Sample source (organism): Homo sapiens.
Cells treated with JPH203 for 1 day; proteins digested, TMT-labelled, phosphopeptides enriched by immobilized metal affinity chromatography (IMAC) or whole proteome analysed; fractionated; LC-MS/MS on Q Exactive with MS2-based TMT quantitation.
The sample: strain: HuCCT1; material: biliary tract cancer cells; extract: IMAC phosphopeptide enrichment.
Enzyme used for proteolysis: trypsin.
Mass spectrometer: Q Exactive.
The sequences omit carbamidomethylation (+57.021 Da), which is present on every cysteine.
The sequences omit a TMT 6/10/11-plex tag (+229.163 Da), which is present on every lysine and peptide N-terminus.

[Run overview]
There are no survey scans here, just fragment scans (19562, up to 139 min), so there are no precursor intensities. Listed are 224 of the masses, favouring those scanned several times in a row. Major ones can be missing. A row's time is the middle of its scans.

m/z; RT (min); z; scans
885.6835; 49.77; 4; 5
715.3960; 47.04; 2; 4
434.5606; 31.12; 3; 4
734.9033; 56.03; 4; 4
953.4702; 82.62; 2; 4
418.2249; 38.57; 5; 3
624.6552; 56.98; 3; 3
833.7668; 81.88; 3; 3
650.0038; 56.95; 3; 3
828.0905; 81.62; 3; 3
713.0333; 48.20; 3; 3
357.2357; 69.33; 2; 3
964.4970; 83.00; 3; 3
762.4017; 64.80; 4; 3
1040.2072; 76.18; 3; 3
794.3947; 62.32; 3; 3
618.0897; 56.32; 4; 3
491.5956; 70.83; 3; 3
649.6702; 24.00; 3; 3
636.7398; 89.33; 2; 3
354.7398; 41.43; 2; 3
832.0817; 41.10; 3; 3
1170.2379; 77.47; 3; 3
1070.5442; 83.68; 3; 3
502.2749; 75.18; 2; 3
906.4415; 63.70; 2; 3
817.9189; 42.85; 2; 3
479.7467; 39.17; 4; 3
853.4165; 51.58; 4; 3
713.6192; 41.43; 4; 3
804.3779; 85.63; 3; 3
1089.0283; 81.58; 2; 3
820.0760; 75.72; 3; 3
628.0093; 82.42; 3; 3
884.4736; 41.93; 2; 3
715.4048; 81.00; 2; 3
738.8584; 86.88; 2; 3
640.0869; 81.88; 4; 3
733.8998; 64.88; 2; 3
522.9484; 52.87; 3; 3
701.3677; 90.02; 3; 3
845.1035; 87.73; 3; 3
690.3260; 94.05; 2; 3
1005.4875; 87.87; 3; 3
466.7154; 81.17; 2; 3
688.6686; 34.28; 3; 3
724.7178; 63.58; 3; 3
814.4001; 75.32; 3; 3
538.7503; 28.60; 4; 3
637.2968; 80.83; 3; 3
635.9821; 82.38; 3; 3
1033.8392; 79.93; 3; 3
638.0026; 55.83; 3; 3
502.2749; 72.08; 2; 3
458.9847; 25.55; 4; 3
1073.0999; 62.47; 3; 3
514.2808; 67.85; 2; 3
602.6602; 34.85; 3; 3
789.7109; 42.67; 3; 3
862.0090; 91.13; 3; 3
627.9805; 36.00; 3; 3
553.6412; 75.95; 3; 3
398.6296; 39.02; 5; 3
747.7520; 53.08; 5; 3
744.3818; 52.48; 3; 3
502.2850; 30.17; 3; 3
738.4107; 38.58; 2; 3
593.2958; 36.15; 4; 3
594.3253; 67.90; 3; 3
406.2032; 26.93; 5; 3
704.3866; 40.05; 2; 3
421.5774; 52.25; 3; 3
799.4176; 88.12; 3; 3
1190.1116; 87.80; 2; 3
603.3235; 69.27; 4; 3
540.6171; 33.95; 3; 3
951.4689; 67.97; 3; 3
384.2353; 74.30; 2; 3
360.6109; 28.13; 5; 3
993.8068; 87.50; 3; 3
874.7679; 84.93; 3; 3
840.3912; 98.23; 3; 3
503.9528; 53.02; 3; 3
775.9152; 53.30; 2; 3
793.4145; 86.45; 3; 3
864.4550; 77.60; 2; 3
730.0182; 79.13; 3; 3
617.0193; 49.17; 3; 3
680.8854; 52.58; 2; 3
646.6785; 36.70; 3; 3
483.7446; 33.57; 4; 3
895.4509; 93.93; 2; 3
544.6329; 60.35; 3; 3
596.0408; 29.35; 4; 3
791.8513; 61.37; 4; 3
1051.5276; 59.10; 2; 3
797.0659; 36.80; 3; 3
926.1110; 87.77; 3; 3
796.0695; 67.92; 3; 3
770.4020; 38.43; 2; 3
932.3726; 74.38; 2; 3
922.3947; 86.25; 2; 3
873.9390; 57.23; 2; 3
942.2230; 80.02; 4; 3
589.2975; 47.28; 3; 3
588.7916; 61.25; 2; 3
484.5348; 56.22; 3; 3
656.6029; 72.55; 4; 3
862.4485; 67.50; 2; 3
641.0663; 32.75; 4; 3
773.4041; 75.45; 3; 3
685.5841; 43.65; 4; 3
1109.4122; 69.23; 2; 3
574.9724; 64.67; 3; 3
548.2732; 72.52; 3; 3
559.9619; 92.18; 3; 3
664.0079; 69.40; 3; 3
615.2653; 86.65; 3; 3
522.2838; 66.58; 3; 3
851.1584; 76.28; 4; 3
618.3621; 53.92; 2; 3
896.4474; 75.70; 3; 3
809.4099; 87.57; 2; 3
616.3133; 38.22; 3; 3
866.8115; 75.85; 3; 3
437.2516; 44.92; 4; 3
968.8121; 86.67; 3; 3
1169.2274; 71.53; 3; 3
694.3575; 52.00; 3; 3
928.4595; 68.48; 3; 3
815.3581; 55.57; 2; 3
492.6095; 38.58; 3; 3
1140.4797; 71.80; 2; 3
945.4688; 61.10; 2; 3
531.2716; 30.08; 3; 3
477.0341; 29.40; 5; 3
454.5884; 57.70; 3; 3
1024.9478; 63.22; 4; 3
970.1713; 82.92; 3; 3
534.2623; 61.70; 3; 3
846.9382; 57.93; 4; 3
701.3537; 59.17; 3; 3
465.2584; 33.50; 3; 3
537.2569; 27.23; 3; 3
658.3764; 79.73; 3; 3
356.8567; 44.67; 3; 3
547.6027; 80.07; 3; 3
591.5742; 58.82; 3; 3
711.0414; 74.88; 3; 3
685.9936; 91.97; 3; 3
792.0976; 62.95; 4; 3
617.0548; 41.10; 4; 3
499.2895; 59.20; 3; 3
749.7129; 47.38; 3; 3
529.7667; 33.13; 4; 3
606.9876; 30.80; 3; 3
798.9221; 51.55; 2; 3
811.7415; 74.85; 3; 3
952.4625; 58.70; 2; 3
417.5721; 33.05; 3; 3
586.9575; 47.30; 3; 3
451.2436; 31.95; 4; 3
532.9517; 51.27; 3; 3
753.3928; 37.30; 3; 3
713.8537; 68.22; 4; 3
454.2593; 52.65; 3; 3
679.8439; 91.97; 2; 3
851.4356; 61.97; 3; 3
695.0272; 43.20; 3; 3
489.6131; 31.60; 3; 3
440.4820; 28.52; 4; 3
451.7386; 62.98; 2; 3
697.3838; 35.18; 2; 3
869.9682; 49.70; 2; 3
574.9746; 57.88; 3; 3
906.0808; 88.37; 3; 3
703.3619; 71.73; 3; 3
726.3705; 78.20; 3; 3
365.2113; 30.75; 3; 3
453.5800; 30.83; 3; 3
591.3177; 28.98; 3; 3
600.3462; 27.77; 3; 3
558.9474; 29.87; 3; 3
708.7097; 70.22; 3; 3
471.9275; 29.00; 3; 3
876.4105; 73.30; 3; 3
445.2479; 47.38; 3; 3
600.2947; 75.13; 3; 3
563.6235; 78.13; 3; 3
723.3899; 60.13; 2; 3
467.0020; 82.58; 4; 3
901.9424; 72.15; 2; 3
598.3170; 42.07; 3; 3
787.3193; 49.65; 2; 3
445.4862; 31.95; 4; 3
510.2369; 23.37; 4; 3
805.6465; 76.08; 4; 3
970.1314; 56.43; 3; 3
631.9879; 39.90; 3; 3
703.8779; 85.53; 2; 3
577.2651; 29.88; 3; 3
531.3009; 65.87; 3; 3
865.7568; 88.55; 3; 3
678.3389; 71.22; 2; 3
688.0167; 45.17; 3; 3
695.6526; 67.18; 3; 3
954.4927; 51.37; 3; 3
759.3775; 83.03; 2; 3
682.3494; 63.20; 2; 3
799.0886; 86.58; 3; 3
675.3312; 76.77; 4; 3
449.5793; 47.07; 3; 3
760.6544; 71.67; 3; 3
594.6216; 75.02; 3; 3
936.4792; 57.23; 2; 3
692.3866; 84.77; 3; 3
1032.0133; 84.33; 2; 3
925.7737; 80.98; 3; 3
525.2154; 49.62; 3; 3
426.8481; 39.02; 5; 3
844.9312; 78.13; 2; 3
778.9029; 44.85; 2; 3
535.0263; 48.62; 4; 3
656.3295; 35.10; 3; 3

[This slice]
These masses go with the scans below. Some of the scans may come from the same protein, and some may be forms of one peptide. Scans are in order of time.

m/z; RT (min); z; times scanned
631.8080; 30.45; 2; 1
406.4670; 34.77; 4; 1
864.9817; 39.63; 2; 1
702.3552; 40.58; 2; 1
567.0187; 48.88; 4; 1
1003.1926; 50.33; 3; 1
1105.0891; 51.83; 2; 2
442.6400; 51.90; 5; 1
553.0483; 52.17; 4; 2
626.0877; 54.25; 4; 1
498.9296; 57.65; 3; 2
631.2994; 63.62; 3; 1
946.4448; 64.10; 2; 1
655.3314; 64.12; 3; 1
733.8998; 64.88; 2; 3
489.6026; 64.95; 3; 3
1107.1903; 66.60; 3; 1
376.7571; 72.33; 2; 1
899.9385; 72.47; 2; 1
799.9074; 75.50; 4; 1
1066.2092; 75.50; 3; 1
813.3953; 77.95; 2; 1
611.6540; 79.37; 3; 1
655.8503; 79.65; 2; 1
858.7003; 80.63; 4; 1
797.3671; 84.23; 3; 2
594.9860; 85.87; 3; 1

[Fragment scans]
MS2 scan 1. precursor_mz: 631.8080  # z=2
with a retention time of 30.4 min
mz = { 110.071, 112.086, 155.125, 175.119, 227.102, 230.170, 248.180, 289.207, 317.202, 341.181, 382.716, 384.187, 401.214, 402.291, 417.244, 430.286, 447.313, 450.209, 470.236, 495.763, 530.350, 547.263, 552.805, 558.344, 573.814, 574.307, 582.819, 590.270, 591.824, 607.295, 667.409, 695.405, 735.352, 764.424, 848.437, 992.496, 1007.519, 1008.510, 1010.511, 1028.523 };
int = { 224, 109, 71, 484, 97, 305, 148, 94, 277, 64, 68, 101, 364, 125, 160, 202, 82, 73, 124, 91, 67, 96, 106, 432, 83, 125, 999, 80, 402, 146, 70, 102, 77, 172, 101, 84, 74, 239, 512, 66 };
Peak identities: 175.119 y1, 401.214 y3, 317.202 b1, 430.286 b2, 558.344 b3, 695.405 b4, 384.187 y3-NH3, 470.236 y4-H3PO4, 607.295 y5-H3PO4, 735.352 y6-H3PO4, 848.437 y7-H3PO4, 764.424 b5-H3PO4, 382.716 b5-H3PO4++, 495.763 b7-H3PO4++, 289.207 a1, 402.291 a2, 530.350 a3, 667.409 a4, 582.819 p-H3PO4++, 227.102 internal PE, 110.071 Imm-H, 112.086 Imm-R-NH3, 230.170 intact tag
Ranked matches: {"SIQHS(+79.97)PER": "99%"}
Protein: Bcl-2-associated transcription factor 1 (BCLAF1, Q9NYF8)

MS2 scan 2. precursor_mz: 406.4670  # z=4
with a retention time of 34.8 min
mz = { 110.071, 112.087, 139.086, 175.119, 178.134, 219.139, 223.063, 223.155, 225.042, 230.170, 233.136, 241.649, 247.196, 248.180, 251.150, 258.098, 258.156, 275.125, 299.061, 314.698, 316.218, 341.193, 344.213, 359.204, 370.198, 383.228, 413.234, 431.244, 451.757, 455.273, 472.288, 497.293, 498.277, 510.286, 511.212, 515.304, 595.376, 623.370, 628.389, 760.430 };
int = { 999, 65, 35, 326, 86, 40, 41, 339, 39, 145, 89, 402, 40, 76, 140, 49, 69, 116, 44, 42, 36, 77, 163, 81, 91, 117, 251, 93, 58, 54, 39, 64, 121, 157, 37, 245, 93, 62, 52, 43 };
Peak identities: 175.119 y1, 515.304 y4, 258.156 y4++, 628.389 y5, 314.698 y5++, 383.228 y6++, 451.757 y7++, 344.213 b1, 511.212 b2, 497.293 y4-H2O, 498.277 y4-NH3, 413.234 b2-H3PO4, 510.286 b3-H3PO4, 623.370 b4-H3PO4, 760.430 b5-H3PO4, 316.218 a1, 223.155 internal IH-CO, 251.150 internal IH, 275.125 internal HH, 341.193 internal PSR, 110.071 Imm-H, 112.087 Imm-R-NH3, 230.170 intact tag
Ranked matches: {"NS(+79.97)PIHHIPSRR": "99%"}
Protein: Bcl-2-associated transcription factor 1 (BCLAF1, Q9NYF8)

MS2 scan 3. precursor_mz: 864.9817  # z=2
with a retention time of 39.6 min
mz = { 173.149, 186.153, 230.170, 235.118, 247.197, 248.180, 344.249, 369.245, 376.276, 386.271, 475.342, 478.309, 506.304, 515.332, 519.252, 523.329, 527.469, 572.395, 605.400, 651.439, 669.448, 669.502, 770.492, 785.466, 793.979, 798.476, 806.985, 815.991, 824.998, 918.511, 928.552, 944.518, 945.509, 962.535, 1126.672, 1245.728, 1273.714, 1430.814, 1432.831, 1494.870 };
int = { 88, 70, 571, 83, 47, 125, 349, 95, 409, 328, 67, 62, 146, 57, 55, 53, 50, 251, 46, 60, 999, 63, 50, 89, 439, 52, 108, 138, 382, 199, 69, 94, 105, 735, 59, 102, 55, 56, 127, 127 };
Peak identities: 376.276 y1, 475.342 y2, 572.395 y3, 669.448 y4, 770.492 y5, 928.552 y7, 386.271 b1, 523.329 b2, 651.439 y4-H2O, 1245.728 y10-H3PO4, 506.304 b2-NH3, 962.535 b7-H3PO4, 815.991 p-H3PO4++, 235.118 internal HP, 230.170 intact tag
Ranked matches: {"RHPT(+79.97)GTTPPVK": "75%", "RHPTGT(+79.97)TPPVK": "15%", "RHPTGTT(+79.97)PPVK": "10%"}
Protein: Paired amphipathic helix protein Sin3a (SIN3A, Q96ST3)

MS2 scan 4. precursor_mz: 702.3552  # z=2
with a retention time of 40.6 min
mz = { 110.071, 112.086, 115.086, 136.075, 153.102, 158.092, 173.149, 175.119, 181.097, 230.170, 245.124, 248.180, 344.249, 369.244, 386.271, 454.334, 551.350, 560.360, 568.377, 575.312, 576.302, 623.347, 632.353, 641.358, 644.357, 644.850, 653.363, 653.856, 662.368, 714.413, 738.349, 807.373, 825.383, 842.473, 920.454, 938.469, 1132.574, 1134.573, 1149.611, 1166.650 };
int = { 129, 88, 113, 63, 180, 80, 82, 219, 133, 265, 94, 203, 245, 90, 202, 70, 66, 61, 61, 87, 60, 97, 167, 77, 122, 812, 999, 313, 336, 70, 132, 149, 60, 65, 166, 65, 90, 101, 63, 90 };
Peak identities: 175.119 y1, 738.349 y6, 386.271 b1, 158.092 y1-NH3, 245.124 y2-NH3, 807.373 y7-H3PO4, 920.454 y8-H3PO4, 568.377 b3-H3PO4, 653.363 p-H3PO4++, 112.086 Imm-R-NH3, 136.075 Imm-Y, 230.170 intact tag
Ranked matches: {"RLS(+79.97)YQGQSR": "98%"}
Protein: Specifically androgen-regulated gene protein (SARG, Q9BW04)

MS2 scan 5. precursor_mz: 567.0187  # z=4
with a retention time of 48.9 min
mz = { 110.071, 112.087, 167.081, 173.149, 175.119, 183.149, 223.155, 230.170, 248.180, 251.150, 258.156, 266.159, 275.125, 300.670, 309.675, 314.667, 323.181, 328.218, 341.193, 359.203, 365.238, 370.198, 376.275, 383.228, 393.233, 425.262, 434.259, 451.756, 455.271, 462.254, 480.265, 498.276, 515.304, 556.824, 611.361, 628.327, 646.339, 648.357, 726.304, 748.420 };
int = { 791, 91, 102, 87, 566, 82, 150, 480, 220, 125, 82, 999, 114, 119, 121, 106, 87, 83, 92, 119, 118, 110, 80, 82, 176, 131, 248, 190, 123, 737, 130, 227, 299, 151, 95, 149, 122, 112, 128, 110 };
Peak identities: 175.119 y1, 515.304 y4, 258.156 y4++, 383.228 y6++, 451.756 y7++, 556.824 y9++, 393.233 b1, 480.265 b2, 498.276 y4-NH3, 611.361 y5-NH3, 748.420 y6-NH3, 648.357 y11-H3PO4++, 462.254 b2-H2O, 646.339 b4-H3PO4, 726.304 b4-H2O, 365.238 a1, 223.155 internal IH-CO, 251.150 internal IH, 275.125 internal HH, 323.181 internal PSR-H2O, 341.193 internal PSR, 110.071 Imm-H, 112.087 Imm-R-NH3, 230.170 intact tag
Ranked matches: {"YSPS(+79.97)QNS(+79.97)PIHHIPSRR": "50%", "YS(+79.97)PSQNS(+79.97)PIHHIPSRR": "50%"}
Protein: Bcl-2-associated transcription factor 1 (BCLAF1, Q9NYF8)

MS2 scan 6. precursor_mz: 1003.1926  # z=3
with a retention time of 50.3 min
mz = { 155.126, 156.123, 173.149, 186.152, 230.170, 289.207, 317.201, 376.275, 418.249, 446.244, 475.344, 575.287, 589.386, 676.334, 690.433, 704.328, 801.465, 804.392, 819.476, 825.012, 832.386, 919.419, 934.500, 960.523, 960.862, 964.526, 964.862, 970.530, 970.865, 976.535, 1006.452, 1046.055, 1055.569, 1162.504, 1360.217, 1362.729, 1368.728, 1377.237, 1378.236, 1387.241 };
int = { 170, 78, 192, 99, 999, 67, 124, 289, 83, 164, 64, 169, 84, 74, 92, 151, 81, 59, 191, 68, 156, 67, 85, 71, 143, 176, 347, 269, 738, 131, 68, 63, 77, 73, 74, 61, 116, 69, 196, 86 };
Peak identities: 376.275 y1, 475.344 y2, 589.386 y3, 690.433 y4, 819.476 y5, 934.500 y6, 825.012 y8++, 317.201 b1, 446.244 b2, 575.287 b3, 704.328 b4, 832.386 b5, 919.419 b6, 1006.452 b7, 801.465 y5-H2O, 1162.504 b9-H3PO4, 1046.055 b13-H3PO4++, 289.207 a1, 418.249 a2, 676.334 a4, 804.392 a5, 970.530 p-H3PO4+++, 230.170 intact tag, 970.865 p-H3PO4+++ iso1
Ranked matches: {"SEEEQSSSS(+79.97)VKKDETNVK": "50%", "SEEEQSSS(+79.97)SVKKDETNVK": "40%"}
Protein: Heterogeneous nuclear ribonucleoproteins C1/C2 (HNRNPC, P07910)

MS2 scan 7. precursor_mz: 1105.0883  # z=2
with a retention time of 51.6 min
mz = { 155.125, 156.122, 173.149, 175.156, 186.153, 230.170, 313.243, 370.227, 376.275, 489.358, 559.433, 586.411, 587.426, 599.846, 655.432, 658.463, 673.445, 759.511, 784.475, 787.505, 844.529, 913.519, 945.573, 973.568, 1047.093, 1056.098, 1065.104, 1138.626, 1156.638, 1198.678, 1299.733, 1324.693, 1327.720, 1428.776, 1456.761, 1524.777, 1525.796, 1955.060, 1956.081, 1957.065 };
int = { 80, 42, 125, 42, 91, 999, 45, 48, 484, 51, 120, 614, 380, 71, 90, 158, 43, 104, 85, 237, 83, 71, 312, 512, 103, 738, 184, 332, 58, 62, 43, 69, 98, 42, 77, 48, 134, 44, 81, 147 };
Peak identities: 376.275 y1, 489.358 y2, 586.411 y3, 587.426 b1, 658.463 b2, 787.505 b3, 844.529 b4, 973.568 b5, 1198.678 b7, 599.846 b7++, 1327.720 b8, 1456.761 b9, 655.432 y4-H3PO4, 784.475 y5-H3PO4, 913.519 y6-H3PO4, 1138.626 y8-H3PO4, 1324.693 y10-H3PO4, 1524.777 y12-H3PO4, 1525.796 b10-H3PO4, 559.433 a1, 759.511 a3, 945.573 a5, 1299.733 a8, 1428.776 a9, 1056.098 p-H3PO4++, 230.170 intact tag
Ranked matches: {"KAEGEPQEES(+79.97)PLK": "99%"}
Protein: Bcl-2-associated transcription factor 1 (BCLAF1, Q9NYF8)

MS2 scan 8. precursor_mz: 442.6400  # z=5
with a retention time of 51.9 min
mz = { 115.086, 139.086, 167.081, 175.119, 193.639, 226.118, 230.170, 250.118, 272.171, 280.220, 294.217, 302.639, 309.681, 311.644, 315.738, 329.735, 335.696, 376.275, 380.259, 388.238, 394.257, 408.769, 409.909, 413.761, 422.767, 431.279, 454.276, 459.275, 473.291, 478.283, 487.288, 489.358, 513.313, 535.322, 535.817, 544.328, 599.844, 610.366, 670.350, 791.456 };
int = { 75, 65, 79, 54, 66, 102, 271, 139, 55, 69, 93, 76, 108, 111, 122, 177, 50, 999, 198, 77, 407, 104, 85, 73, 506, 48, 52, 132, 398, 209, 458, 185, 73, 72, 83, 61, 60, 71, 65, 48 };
Same neutral mass as scan 7, at another charge and at about the same time. Shared peaks include that scan's b7++, y1 and y2.
Peak identities: 376.275 y1, 489.358 y2, 294.217 b1++, 329.735 b2++, 394.257 b3++, 422.767 b4++, 487.288 b5++, 535.817 b6++, 599.844 b7++, 413.761 b4-H2O++, 478.283 b5-H2O++, 226.118 internal PQ, 230.170 intact tag
Ranked matches: {"KAEGEPQEES(+79.97)PLK": "99%"}
Protein: Bcl-2-associated transcription factor 1 (BCLAF1, Q9NYF8)

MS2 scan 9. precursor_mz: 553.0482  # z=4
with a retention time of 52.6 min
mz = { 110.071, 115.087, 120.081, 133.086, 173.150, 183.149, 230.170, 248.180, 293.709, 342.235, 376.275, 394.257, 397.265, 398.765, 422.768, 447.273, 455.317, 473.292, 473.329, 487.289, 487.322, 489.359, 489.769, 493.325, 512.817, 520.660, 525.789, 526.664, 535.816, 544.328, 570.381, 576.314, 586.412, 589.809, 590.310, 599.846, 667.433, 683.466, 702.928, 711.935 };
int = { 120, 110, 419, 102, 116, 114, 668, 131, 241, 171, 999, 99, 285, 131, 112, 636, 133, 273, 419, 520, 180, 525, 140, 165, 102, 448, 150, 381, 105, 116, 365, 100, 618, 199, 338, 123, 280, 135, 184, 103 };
The same neutral mass as scan 8, in a different charge state. Shared peaks include scan 8's b3++, b4++, b5++, b6++, b7++, y1 and y2.
Peak identities: 376.275 y1, 489.359 y2, 586.412 y3, 293.709 y3++, 394.257 b3++, 422.768 b4++, 487.289 b5++, 535.816 b6++, 599.846 b7++, 230.170 intact tag
Ranked matches: {"KAEGEPQEES(+79.97)PLK": "99%"}
Protein: Bcl-2-associated transcription factor 1 (BCLAF1, Q9NYF8)

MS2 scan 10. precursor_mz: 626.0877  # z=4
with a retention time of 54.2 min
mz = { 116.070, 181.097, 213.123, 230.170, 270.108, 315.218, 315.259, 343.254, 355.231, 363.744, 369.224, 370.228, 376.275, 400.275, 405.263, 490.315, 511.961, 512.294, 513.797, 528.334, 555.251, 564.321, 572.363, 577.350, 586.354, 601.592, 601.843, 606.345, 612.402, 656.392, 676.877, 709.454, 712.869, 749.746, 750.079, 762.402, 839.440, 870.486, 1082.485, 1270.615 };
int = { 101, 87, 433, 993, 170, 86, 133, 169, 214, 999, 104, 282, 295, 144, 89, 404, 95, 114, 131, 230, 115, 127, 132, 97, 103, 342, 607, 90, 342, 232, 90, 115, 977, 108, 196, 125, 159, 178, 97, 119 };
Peak identities: 376.275 y1, 315.218 y3++, 363.744 y4++, 343.254 b1, 400.275 b2, 528.334 b3, 656.392 b4, 870.486 b6, 513.797 b7++, 712.869 b11++, 762.402 b12++, 612.402 y3-NH3, 709.454 y4-NH3, 355.231 y4-NH3++, 405.263 y5-H3PO4++, 490.315 y7-H3PO4++, 839.440 b14-H3PO4++, 315.259 a1, 601.592 p-H3PO4++++, 270.108 internal PGD, 230.170 intact tag, 601.843 p-H3PO4++++ iso1
Ranked matches: {"IGQQVDREPGDVAT(+79.97)PPRK": "99%"}
Protein: Origin recognition complex subunit 6 (ORC6, Q9Y5N6)

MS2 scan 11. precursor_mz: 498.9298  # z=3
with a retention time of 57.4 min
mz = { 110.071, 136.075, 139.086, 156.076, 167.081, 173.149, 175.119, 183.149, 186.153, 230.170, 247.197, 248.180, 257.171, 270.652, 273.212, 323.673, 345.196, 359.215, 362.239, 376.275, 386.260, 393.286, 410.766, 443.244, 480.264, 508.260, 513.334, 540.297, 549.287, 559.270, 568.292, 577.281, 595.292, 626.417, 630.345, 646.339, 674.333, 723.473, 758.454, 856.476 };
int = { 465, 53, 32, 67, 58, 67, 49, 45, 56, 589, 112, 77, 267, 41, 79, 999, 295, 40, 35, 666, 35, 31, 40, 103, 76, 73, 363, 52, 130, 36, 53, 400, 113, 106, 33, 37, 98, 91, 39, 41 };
Peak identities: 376.275 y1, 513.334 y2, 257.171 y2++, 626.417 y3, 723.473 y4, 362.239 y4++, 410.766 y5++, 345.196 b1, 508.260 b2, 577.281 b3-H3PO4, 674.333 b4-H3PO4, 480.264 a2, 110.071 Imm-H, 136.075 Imm-Y, 230.170 intact tag
Ranked matches: {"DYS(+79.97)PPLHK": "99%"}
Protein: Bcl-2-associated transcription factor 1 (BCLAF1, Q9NYF8)

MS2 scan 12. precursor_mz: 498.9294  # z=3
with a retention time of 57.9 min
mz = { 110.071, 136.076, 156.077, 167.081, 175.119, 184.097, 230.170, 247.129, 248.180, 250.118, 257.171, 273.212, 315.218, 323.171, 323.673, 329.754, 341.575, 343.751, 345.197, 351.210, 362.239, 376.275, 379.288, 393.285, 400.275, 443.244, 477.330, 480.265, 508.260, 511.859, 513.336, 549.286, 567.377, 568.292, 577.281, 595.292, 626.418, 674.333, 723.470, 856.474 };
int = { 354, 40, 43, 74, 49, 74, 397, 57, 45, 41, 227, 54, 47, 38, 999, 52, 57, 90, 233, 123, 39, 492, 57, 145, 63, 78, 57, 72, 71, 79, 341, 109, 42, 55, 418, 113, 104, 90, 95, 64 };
The same precursor as scan 11. Recurring here: scan 11's b1, b2, y1, y2, y2++, y3, y4 and y4++.
Peak identities: 376.275 y1, 513.336 y2, 257.171 y2++, 626.418 y3, 723.470 y4, 362.239 y4++, 345.197 b1, 508.260 b2, 577.281 b3-H3PO4, 674.333 b4-H3PO4, 480.265 a2, 110.071 Imm-H, 136.076 Imm-Y, 230.170 intact tag
Ranked matches: {"DYS(+79.97)PPLHK": "99%"}
Protein: Bcl-2-associated transcription factor 1 (BCLAF1, Q9NYF8)

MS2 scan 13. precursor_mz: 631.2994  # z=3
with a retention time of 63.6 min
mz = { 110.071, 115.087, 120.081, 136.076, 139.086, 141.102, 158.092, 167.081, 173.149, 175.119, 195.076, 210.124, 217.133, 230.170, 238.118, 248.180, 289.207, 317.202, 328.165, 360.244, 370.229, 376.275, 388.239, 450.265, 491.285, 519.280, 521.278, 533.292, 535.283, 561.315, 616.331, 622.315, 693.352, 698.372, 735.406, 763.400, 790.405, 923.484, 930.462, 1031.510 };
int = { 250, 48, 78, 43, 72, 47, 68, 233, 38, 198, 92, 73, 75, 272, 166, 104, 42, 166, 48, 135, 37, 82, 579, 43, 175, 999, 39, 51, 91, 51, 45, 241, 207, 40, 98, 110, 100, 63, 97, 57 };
Peak identities: 175.119 y1, 535.283 y5, 622.315 y6, 693.352 y7, 790.405 y8, 317.202 b1, 388.239 b2, 519.280 b3, 616.331 b4, 763.400 b5, 158.092 y1-NH3, 930.462 y10-H3PO4, 1031.510 y11-H3PO4, 370.229 b2-H2O, 289.207 a1, 360.244 a2, 491.285 a3, 735.406 a5, 120.081 Imm-F, 230.170 intact tag
Ranked matches: {"SAMPFTAS(+79.97)PASSTTAR": "95%"}
Protein: PDZ and LIM domain protein 1 (PDLIM1, O00151)

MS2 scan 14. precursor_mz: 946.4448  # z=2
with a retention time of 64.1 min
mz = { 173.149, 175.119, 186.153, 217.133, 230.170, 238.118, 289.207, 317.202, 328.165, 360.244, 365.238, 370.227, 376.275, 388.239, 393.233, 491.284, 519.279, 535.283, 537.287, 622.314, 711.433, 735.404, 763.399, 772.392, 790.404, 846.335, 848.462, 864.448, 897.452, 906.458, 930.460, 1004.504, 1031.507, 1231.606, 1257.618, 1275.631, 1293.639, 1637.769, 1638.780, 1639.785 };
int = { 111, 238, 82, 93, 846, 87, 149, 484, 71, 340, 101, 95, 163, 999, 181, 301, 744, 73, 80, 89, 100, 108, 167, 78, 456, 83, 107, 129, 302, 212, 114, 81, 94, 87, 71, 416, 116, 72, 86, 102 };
Same neutral mass as scan 13, at another charge and at about the same time. The peaks in common include that scan's b1, b2, b3, b5, y1, y5, y6 and y8.
Peak identities: 175.119 y1, 535.283 y5, 622.314 y6, 790.404 y8, 317.202 b1, 388.239 b2, 519.279 b3, 763.399 b5, 864.448 b6, 772.392 y8-H2O, 930.460 y10-H3PO4, 1031.507 y11-H3PO4, 1275.631 y13-H3PO4, 370.227 b2-H2O, 1004.504 b8-H3PO4, 289.207 a1, 360.244 a2, 491.284 a3, 735.404 a5, 897.452 p-H3PO4++, 230.170 intact tag
Ranked matches: {"SAMPFTAS(+79.97)PASSTTAR": "99%"}
Protein: PDZ and LIM domain protein 1 (PDLIM1, O00151)

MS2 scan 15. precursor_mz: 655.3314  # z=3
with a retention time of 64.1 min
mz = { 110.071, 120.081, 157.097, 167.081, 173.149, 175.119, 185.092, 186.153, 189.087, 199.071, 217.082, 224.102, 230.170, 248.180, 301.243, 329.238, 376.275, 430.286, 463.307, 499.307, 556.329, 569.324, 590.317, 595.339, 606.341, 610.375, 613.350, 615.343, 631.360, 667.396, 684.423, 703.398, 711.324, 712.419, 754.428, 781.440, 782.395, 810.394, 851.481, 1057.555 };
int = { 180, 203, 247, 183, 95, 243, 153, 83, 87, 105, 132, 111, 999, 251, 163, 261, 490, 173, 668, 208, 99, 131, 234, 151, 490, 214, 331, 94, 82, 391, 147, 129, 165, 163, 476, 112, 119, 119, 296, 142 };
Peak identities: 376.275 y1, 463.307 y2, 610.375 y3, 667.396 y4, 754.428 y5, 851.481 y6, 329.238 b1, 430.286 b2, 711.324 b5, 810.394 b6, 499.307 b3-H3PO4, 556.329 b4-H3PO4, 613.350 b5-H3PO4, 712.419 b6-H3PO4, 301.243 a1, 782.395 a6, 157.097 internal GV, 167.081 internal SP-H2O, 185.092 internal SP, 189.087 internal SE-CO, 199.071 internal SE-H2O, 217.082 internal SE, 120.081 Imm-F, 230.170 intact tag
Ranked matches: {"VTS(+79.97)GGVSESPSGFSK": "95%"}
Protein: Serine/threonine-protein kinase Chk1 (CHEK1, O14757)

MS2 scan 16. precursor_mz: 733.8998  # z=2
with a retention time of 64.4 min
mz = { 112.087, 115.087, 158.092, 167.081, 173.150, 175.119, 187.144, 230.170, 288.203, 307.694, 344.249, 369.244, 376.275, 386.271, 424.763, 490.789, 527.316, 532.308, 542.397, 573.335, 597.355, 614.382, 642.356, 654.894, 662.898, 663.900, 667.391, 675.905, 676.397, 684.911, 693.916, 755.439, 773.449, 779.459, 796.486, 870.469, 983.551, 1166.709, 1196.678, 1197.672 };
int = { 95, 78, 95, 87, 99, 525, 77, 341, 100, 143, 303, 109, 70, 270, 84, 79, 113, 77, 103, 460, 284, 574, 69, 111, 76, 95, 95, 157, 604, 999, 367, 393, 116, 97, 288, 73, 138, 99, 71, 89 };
Peak identities: 175.119 y1, 288.203 y2, 573.335 y5, 386.271 b1, 614.382 b3, 158.092 y1-NH3, 642.356 y6-H3PO4, 755.439 y7-H3PO4, 870.469 y8-H3PO4, 983.551 y9-H3PO4, 597.355 b3-NH3, 796.486 b5-H3PO4, 490.789 b7-H3PO4++, 684.911 p-H3PO4++, 112.087 Imm-R-NH3, 230.170 intact tag
Ranked matches: {"RIDIS(+79.97)PSTLR": "99%"}
Protein: Bcl-2-associated transcription factor 1 (BCLAF1, Q9NYF8)

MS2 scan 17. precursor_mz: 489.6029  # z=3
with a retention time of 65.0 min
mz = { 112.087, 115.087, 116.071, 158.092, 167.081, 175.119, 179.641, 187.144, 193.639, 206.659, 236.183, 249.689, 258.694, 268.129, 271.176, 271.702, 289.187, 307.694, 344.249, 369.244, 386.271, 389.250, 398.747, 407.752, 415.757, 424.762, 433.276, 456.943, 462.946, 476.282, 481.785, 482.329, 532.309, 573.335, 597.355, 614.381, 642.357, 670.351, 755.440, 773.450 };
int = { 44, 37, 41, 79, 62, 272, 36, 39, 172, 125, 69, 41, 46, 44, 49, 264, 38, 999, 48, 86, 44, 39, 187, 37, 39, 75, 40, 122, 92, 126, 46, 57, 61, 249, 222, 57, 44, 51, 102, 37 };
Same neutral mass as scan 16, at another charge. Recurring here: scan 16's b1, b3, y1 and y5.
Peak identities: 175.119 y1, 389.250 y3, 476.282 y4, 573.335 y5, 386.271 b1, 193.639 b1++, 614.381 b3, 307.694 b3++, 158.092 y1-NH3, 271.176 y2-NH3, 642.357 y6-H3PO4, 755.440 y7-H3PO4, 482.329 b2-NH3, 597.355 b3-NH3, 398.747 b5-H3PO4++, 456.943 p-H3PO4+++, 112.087 Imm-R-NH3
Ranked matches: {"RIDIS(+79.97)PSTLR": "99%"}
Protein: Bcl-2-associated transcription factor 1 (BCLAF1, Q9NYF8)

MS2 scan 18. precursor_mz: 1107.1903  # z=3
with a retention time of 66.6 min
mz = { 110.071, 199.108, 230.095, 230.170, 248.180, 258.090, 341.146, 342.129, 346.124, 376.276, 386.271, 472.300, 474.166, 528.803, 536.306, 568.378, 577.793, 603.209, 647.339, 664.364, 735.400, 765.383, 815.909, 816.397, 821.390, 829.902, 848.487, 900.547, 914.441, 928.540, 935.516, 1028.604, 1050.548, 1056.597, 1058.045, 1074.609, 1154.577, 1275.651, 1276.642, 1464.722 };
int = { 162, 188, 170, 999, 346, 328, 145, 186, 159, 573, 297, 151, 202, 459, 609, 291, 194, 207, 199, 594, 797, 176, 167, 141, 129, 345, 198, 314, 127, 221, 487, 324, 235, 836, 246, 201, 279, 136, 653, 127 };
Peak identities: 376.276 y1, 536.306 y2, 664.364 y3, 735.400 y4, 848.487 y5, 935.516 y6, 1050.548 y7, 1275.651 y9, 386.271 b1, 1154.577 b8, 577.793 b8++, 647.339 y3-NH3, 568.378 b3-H3PO4, 928.540 b7-H3PO4, 1056.597 b8-H3PO4, 528.803 b8-H3PO4++, 765.383 b12-H3PO4++, 829.902 b13-H3PO4++, 199.108 internal TP, 230.095 internal PC-CO, 258.090 internal PC, 341.146 internal PQD, 346.124 internal SEE, 474.166 internal PCSE, 603.209 internal PCSEE, 230.170 intact tag
Ranked matches: {"RIS(+79.97)SSSVQPCSEEVSTPQDSLAQCK at M+1": "35%", "RISSS(+79.97)SVQPCSEEVSTPQDSLAQCK at M+1": "25%", "RISSSS(+79.97)VQPCSEEVSTPQDSLAQCK at M+1": "20%", "RISS(+79.97)SSVQPCSEEVSTPQDSLAQCK at M+1": "15%"}
Protein: Probable helicase with zinc finger domain (HELZ, P42694)

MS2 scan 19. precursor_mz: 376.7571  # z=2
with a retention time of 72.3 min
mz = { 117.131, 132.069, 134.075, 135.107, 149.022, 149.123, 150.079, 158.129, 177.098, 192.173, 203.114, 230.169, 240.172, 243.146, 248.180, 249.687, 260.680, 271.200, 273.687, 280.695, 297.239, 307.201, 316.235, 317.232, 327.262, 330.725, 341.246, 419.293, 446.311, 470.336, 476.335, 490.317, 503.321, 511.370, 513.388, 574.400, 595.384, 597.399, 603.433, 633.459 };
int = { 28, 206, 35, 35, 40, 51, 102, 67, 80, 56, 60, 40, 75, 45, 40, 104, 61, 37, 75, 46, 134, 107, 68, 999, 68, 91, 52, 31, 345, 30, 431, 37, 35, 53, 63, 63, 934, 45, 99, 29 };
Peak identities: none made
Ranked matches: unidentified

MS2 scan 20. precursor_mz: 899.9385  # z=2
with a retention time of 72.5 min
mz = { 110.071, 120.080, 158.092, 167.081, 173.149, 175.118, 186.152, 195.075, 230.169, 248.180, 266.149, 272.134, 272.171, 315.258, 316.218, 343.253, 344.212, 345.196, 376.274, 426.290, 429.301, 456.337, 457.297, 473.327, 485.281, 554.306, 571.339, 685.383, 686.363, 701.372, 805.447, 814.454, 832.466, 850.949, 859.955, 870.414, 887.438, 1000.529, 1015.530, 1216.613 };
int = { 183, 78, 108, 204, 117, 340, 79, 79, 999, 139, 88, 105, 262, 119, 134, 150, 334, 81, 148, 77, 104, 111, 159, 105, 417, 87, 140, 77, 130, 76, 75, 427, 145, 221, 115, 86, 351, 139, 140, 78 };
Peak identities: 175.118 y1, 344.212 b1, 457.297 b2, 158.092 y1-NH3, 316.218 a1, 429.301 a2, 230.169 intact tag
Ranked matches: {"NLCQDMRWYQR": "35%"}
Protein: A disintegrin and metalloproteinase with thrombospondin motifs 17 (ADAMTS17, Q8TE56) (or a close relative), if the peptide is right

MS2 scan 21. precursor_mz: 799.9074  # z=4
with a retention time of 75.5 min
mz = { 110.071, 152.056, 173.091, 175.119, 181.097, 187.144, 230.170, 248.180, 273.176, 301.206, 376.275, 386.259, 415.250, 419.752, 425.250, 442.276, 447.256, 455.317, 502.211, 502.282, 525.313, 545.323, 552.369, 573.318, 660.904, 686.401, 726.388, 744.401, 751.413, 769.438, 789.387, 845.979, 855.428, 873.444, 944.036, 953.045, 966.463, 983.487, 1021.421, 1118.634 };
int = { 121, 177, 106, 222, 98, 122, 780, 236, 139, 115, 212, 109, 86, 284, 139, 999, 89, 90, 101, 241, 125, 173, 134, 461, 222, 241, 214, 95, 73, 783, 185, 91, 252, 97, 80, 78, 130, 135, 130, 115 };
Peak identities: 175.119 y1, 442.276 y4, 301.206 b1, 415.250 b2, 502.282 b3, 573.318 b4, 686.401 b5, 425.250 y4-NH3, 525.313 y5-H3PO4, 726.388 y7-H3PO4, 855.428 y8-H3PO4, 983.487 y9-H3PO4, 769.438 b6-H3PO4, 660.904 b9-H3PO4++, 845.979 b13-H3PO4++, 953.045 b15-H3PO4++, 545.323 a4, 455.317 internal PK, 552.369 internal PPK, 230.170 intact tag
Ranked matches: {"ANSALT(+79.97)PPKPESGLTLQESNT(+79.97)PGLR": "95%"}
Protein: Specifically androgen-regulated gene protein (SARG, Q9BW04)

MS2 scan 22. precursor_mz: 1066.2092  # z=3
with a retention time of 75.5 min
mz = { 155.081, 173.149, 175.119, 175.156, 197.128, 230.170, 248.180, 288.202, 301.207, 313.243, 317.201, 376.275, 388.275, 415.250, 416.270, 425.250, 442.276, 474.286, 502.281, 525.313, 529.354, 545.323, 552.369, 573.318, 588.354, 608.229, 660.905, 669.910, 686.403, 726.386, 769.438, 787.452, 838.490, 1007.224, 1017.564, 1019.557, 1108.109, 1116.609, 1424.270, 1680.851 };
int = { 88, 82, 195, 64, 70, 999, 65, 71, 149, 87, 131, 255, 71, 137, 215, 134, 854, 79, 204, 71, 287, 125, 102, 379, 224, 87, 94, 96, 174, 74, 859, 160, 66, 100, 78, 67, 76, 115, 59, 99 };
The same neutral mass as scan 21, at another charge and at about the same time. Shared peaks include scan 21's b1, b2, b3, b4, b5, y1 and y4.
Peak identities: 175.119 y1, 288.202 y2, 442.276 y4, 301.207 b1, 415.250 b2, 502.281 b3, 573.318 b4, 686.403 b5, 425.250 y4-NH3, 525.313 y5-H3PO4, 726.386 y7-H3PO4, 1680.851 y16-H3PO4, 1019.557 y17-H3PO4++, 1116.609 y19-H3PO4++, 769.438 b6-H3PO4, 660.905 b9-H3PO4++, 474.286 a3, 545.323 a4, 155.081 internal PG, 552.369 internal PPK, 230.170 intact tag
Ranked matches: {"ANSALT(+79.97)PPKPESGLTLQESNT(+79.97)PGLR": "85%", "ANSALT(+79.97)PPKPESGLTLQES(+79.97)NTPGLR": "5%"}
Protein: Specifically androgen-regulated gene protein (SARG, Q9BW04)

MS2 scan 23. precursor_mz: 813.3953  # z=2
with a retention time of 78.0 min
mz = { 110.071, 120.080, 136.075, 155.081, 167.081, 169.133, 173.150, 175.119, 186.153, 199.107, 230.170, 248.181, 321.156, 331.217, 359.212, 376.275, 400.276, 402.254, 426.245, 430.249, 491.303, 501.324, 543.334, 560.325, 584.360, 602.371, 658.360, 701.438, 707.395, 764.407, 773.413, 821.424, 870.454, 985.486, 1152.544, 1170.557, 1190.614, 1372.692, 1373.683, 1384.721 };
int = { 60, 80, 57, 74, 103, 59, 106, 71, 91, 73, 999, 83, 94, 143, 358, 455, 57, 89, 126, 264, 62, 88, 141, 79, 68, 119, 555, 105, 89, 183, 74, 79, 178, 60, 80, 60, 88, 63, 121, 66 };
Peak identities: 376.275 y1, 491.303 y2, 359.212 b1, 430.249 b2, 543.334 b3, 658.360 b4, 821.424 b5, 560.325 y3-H3PO4, 707.395 y4-H3PO4, 870.454 y5-H3PO4, 985.486 y6-H3PO4, 1152.544 b8-H3PO4, 331.217 a1, 402.254 a2, 764.407 p-H3PO4++, 120.080 Imm-F, 136.075 Imm-Y, 230.170 intact tag
Ranked matches: {"EALDYFS(+79.97)DK": "99%"}
Protein: Bcl-2-associated transcription factor 1 (BCLAF1, Q9NYF8)

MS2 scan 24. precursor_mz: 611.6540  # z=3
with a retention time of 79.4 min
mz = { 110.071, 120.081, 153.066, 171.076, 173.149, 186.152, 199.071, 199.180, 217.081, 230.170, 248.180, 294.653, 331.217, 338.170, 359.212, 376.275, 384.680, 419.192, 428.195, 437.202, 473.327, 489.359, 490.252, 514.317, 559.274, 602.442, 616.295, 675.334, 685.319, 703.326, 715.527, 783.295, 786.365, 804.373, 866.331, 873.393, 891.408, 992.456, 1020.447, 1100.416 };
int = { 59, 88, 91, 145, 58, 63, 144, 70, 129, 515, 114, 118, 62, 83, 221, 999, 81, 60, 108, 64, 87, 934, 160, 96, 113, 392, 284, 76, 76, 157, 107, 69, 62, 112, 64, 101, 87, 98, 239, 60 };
Peak identities: 376.275 y1, 489.359 y2, 602.442 y3, 715.527 y4, 359.212 b1, 490.252 b2, 559.274 b3-H3PO4, 616.295 b4-H3PO4, 703.326 b5-H3PO4, 783.295 b5-H2O, 804.373 b6-H3PO4, 891.408 b7-H3PO4, 1020.447 b8-H3PO4, 1100.416 b8-H2O, 331.217 a1, 199.071 internal SE-H2O, 217.081 internal SE, 230.170 intact tag
Ranked matches: {"EMS(+79.97)GSTSELLIK": "85%", "EMSGS(+79.97)TSELLIK": "10%"}
Protein: E3 ubiquitin-protein ligase RAD18 (RAD18, Q9NS91)

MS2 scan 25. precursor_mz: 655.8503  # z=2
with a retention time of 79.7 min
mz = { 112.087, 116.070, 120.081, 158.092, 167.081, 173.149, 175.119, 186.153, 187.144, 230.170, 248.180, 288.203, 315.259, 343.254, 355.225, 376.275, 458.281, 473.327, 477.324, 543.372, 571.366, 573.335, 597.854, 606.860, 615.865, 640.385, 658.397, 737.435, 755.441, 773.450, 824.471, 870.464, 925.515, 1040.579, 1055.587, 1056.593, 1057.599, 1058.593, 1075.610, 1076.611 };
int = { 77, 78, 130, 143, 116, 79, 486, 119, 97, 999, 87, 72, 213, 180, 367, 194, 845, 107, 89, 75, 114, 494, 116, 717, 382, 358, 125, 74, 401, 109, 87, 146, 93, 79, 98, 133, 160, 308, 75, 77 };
Against scan 16, the neutral mass is about 156.10 Da lighter. Recurring here: that scan's y1, y2 and y5. Moved by the same mass: that scan's b3 to 458.281 (b2 here).
Peak identities: 175.119 y1, 288.203 y2, 573.335 y5, 343.254 b1, 458.281 b2, 571.366 b3, 158.092 y1-NH3, 755.441 y7-H3PO4, 870.464 y8-H3PO4, 640.385 b4-H3PO4, 737.435 b5-H3PO4, 824.471 b6-H3PO4, 925.515 b7-H3PO4, 315.259 a1, 543.372 a3, 606.860 p-H3PO4++, 112.087 Imm-R-NH3, 230.170 intact tag
Ranked matches: {"IDIS(+79.97)PSTLR": "99%"}
Protein: Bcl-2-associated transcription factor 1 (BCLAF1, Q9NYF8)

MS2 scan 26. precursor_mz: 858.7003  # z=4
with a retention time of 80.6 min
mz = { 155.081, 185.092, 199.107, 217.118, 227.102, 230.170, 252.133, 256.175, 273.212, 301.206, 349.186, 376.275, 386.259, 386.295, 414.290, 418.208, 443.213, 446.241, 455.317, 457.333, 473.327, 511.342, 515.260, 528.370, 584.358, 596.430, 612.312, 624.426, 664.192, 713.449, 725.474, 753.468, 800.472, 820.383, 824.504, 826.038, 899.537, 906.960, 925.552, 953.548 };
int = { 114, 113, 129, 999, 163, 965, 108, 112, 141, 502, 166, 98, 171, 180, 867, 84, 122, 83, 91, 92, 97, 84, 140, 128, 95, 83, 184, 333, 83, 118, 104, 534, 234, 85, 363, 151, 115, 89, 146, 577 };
Peak identities: 217.118 y2, 443.213 y4, 800.472 y5, 899.537 y6, 301.206 b1, 414.290 b2, 511.342 b3, 624.426 b4, 753.468 b5, 824.504 b6, 953.548 b7, 199.107 y2-H2O, 273.212 a1, 386.295 a2, 596.430 a4, 725.474 a5, 925.552 a7, 155.081 internal PG, 185.092 internal PS, 227.102 internal EP, 252.133 internal PPG, 349.186 internal PPPG, 446.241 internal PPPGP, 455.317 internal KP, 457.333 internal VK, 528.370 internal AVK, 584.358 internal KPE, 230.170 intact tag
Ranked matches: {"ALPLEAEPPPGPPS(+79.97)PSVTTEGQAVKPEPT": "50%", "ALPLEAEPPPGPPSPS(+79.97)VTTEGQAVKPEPT": "15%", "ALPLEAEPPPGPPSPSVT(+79.97)TEGQAVKPEPT": "10%", "ALPLEAEPPPGPPSPSVTT(+79.97)EGQAVKPEPT": "10%"}
Protein: Zinc finger protein 276 (ZNF276, Q8N554)

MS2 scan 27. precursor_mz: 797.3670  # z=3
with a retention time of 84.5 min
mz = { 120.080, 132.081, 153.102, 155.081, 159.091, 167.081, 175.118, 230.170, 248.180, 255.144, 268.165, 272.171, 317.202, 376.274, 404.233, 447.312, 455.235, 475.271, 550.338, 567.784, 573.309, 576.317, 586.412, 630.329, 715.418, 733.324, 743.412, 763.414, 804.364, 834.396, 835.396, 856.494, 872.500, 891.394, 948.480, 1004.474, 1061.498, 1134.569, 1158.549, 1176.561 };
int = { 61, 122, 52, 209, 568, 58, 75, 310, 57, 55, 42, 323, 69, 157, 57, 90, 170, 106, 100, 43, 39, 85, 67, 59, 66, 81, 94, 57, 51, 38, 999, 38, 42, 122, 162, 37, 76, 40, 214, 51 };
Peak identities: 175.118 y1, 272.171 y2, 317.202 b1, 404.233 b2, 475.271 b3, 576.317 b4, 835.396 b7, 948.480 b8, 1134.569 b9, 255.144 y2-NH3, 455.235 y4-H3PO4, 733.324 y6-H3PO4, 804.364 y7-H3PO4, 891.394 y8-H3PO4, 1004.474 y9-H3PO4, 1061.498 y10-H3PO4, 1158.549 y11-H3PO4, 155.081 internal PG, 268.165 internal PGL, 159.091 Imm-W, 230.170 intact tag
Ranked matches: {"SSATSGDIWPGLSAYDNS(+79.97)PR": "99%"}
Protein: Bcl-2-associated transcription factor 1 (BCLAF1, Q9NYF8)

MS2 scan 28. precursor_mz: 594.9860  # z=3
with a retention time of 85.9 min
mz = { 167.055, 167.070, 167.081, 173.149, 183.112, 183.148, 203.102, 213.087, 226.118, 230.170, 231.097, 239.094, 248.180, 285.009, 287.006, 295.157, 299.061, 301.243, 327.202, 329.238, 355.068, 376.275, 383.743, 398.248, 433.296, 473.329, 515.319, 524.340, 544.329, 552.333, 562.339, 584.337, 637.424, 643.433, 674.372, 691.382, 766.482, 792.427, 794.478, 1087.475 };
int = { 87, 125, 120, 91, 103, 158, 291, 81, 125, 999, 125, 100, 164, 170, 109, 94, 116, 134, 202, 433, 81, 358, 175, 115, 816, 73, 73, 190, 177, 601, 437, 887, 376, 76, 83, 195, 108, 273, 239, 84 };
Peak identities: 376.275 y1, 433.296 y2, 562.339 y3, 691.382 y4, 792.427 y5, 329.238 b1, 515.319 b2, 544.329 y3-H2O, 584.337 b3-H3PO4, 794.478 b5-H3PO4, 301.243 a1, 203.102 internal TE-CO, 213.087 internal TE-H2O, 231.097 internal TE, 230.170 intact tag
Ranked matches: {"VWS(+79.97)PLVTEEGK": "99%"}
Protein: PDZ and LIM domain protein 1 (PDLIM1, O00151)

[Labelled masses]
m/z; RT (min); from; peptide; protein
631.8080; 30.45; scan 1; SIQHS(+79.97)PER; BCLAF1
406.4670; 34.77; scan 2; NS(+79.97)PIHHIPSRR; BCLAF1
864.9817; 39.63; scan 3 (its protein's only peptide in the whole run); RHPT(+79.97)GTTPPVK (site uncertain); SIN3A (rests on one peptide)
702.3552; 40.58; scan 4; RLS(+79.97)YQGQSR; SARG
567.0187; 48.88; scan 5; YSPS(+79.97)QNS(+79.97)PIHHIPSRR (site uncertain); BCLAF1
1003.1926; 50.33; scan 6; SEEEQSSSS(+79.97)VKKDETNVK (site uncertain); HNRNPC
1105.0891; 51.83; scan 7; KAEGEPQEES(+79.97)PLK; BCLAF1
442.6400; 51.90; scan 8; KAEGEPQEES(+79.97)PLK; BCLAF1
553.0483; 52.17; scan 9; KAEGEPQEES(+79.97)PLK; BCLAF1
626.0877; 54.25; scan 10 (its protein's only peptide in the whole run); IGQQVDREPGDVAT(+79.97)PPRK; ORC6 (rests on one peptide)
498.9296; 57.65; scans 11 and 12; DYS(+79.97)PPLHK; BCLAF1
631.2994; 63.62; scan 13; SAMPFTAS(+79.97)PASSTTAR; PDLIM1
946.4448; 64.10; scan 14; SAMPFTAS(+79.97)PASSTTAR; PDLIM1
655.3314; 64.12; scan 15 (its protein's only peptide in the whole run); VTS(+79.97)GGVSESPSGFSK; CHEK1 (rests on one peptide)
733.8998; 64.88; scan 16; RIDIS(+79.97)PSTLR; BCLAF1
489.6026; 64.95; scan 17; RIDIS(+79.97)PSTLR; BCLAF1
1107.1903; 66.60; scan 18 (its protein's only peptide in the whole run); RIS(+79.97)SSSVQPCSEEVSTPQDSLAQCK at M+1 (site uncertain); HELZ (rests on one peptide)
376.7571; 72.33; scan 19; unlabelled; -
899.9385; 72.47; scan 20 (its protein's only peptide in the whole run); NLCQDMRWYQR (only a guess); ADAMTS17 (or a close relative), if the peptide is right (rests on one peptide)
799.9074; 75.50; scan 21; ANSALT(+79.97)PPKPESGLTLQESNT(+79.97)PGLR; SARG
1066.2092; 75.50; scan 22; ANSALT(+79.97)PPKPESGLTLQESNT(+79.97)PGLR (site uncertain); SARG
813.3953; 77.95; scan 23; EALDYFS(+79.97)DK; BCLAF1
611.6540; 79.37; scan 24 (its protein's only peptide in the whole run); EMS(+79.97)GSTSELLIK (site uncertain); RAD18 (rests on one peptide)
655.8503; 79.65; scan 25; IDIS(+79.97)PSTLR; BCLAF1
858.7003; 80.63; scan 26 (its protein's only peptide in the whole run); ALPLEAEPPPGPPS(+79.97)PSVTTEGQAVKPEPT (site uncertain); ZNF276 (rests on one peptide)
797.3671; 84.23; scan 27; SSATSGDIWPGLSAYDNS(+79.97)PR; BCLAF1
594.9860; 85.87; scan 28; VWS(+79.97)PLVTEEGK; PDLIM1

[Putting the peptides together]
- Scans 1, 2, 5, 7, 8, 9, 11, 12, 16, 17, 23, 25 and 27: 9 peptides of Bcl-2-associated transcription factor 1 (BCLAF1, Q9NYF8). These scans cover residues 168-180, 205-224, 264-271, 284-299, 379-387, 510-517 and 654-663 of its 920 residues.
- Scans 4, 21 and 22: 2 peptides of Specifically androgen-regulated gene protein (SARG, Q9BW04). These scans cover residues 451-475 and 558-566 of its 601 residues.
- Scans 13, 14 and 28: 2 peptides of PDZ and LIM domain protein 1 (PDLIM1, O00151). These scans cover residues 88-98 and 123-138 of its 329 residues.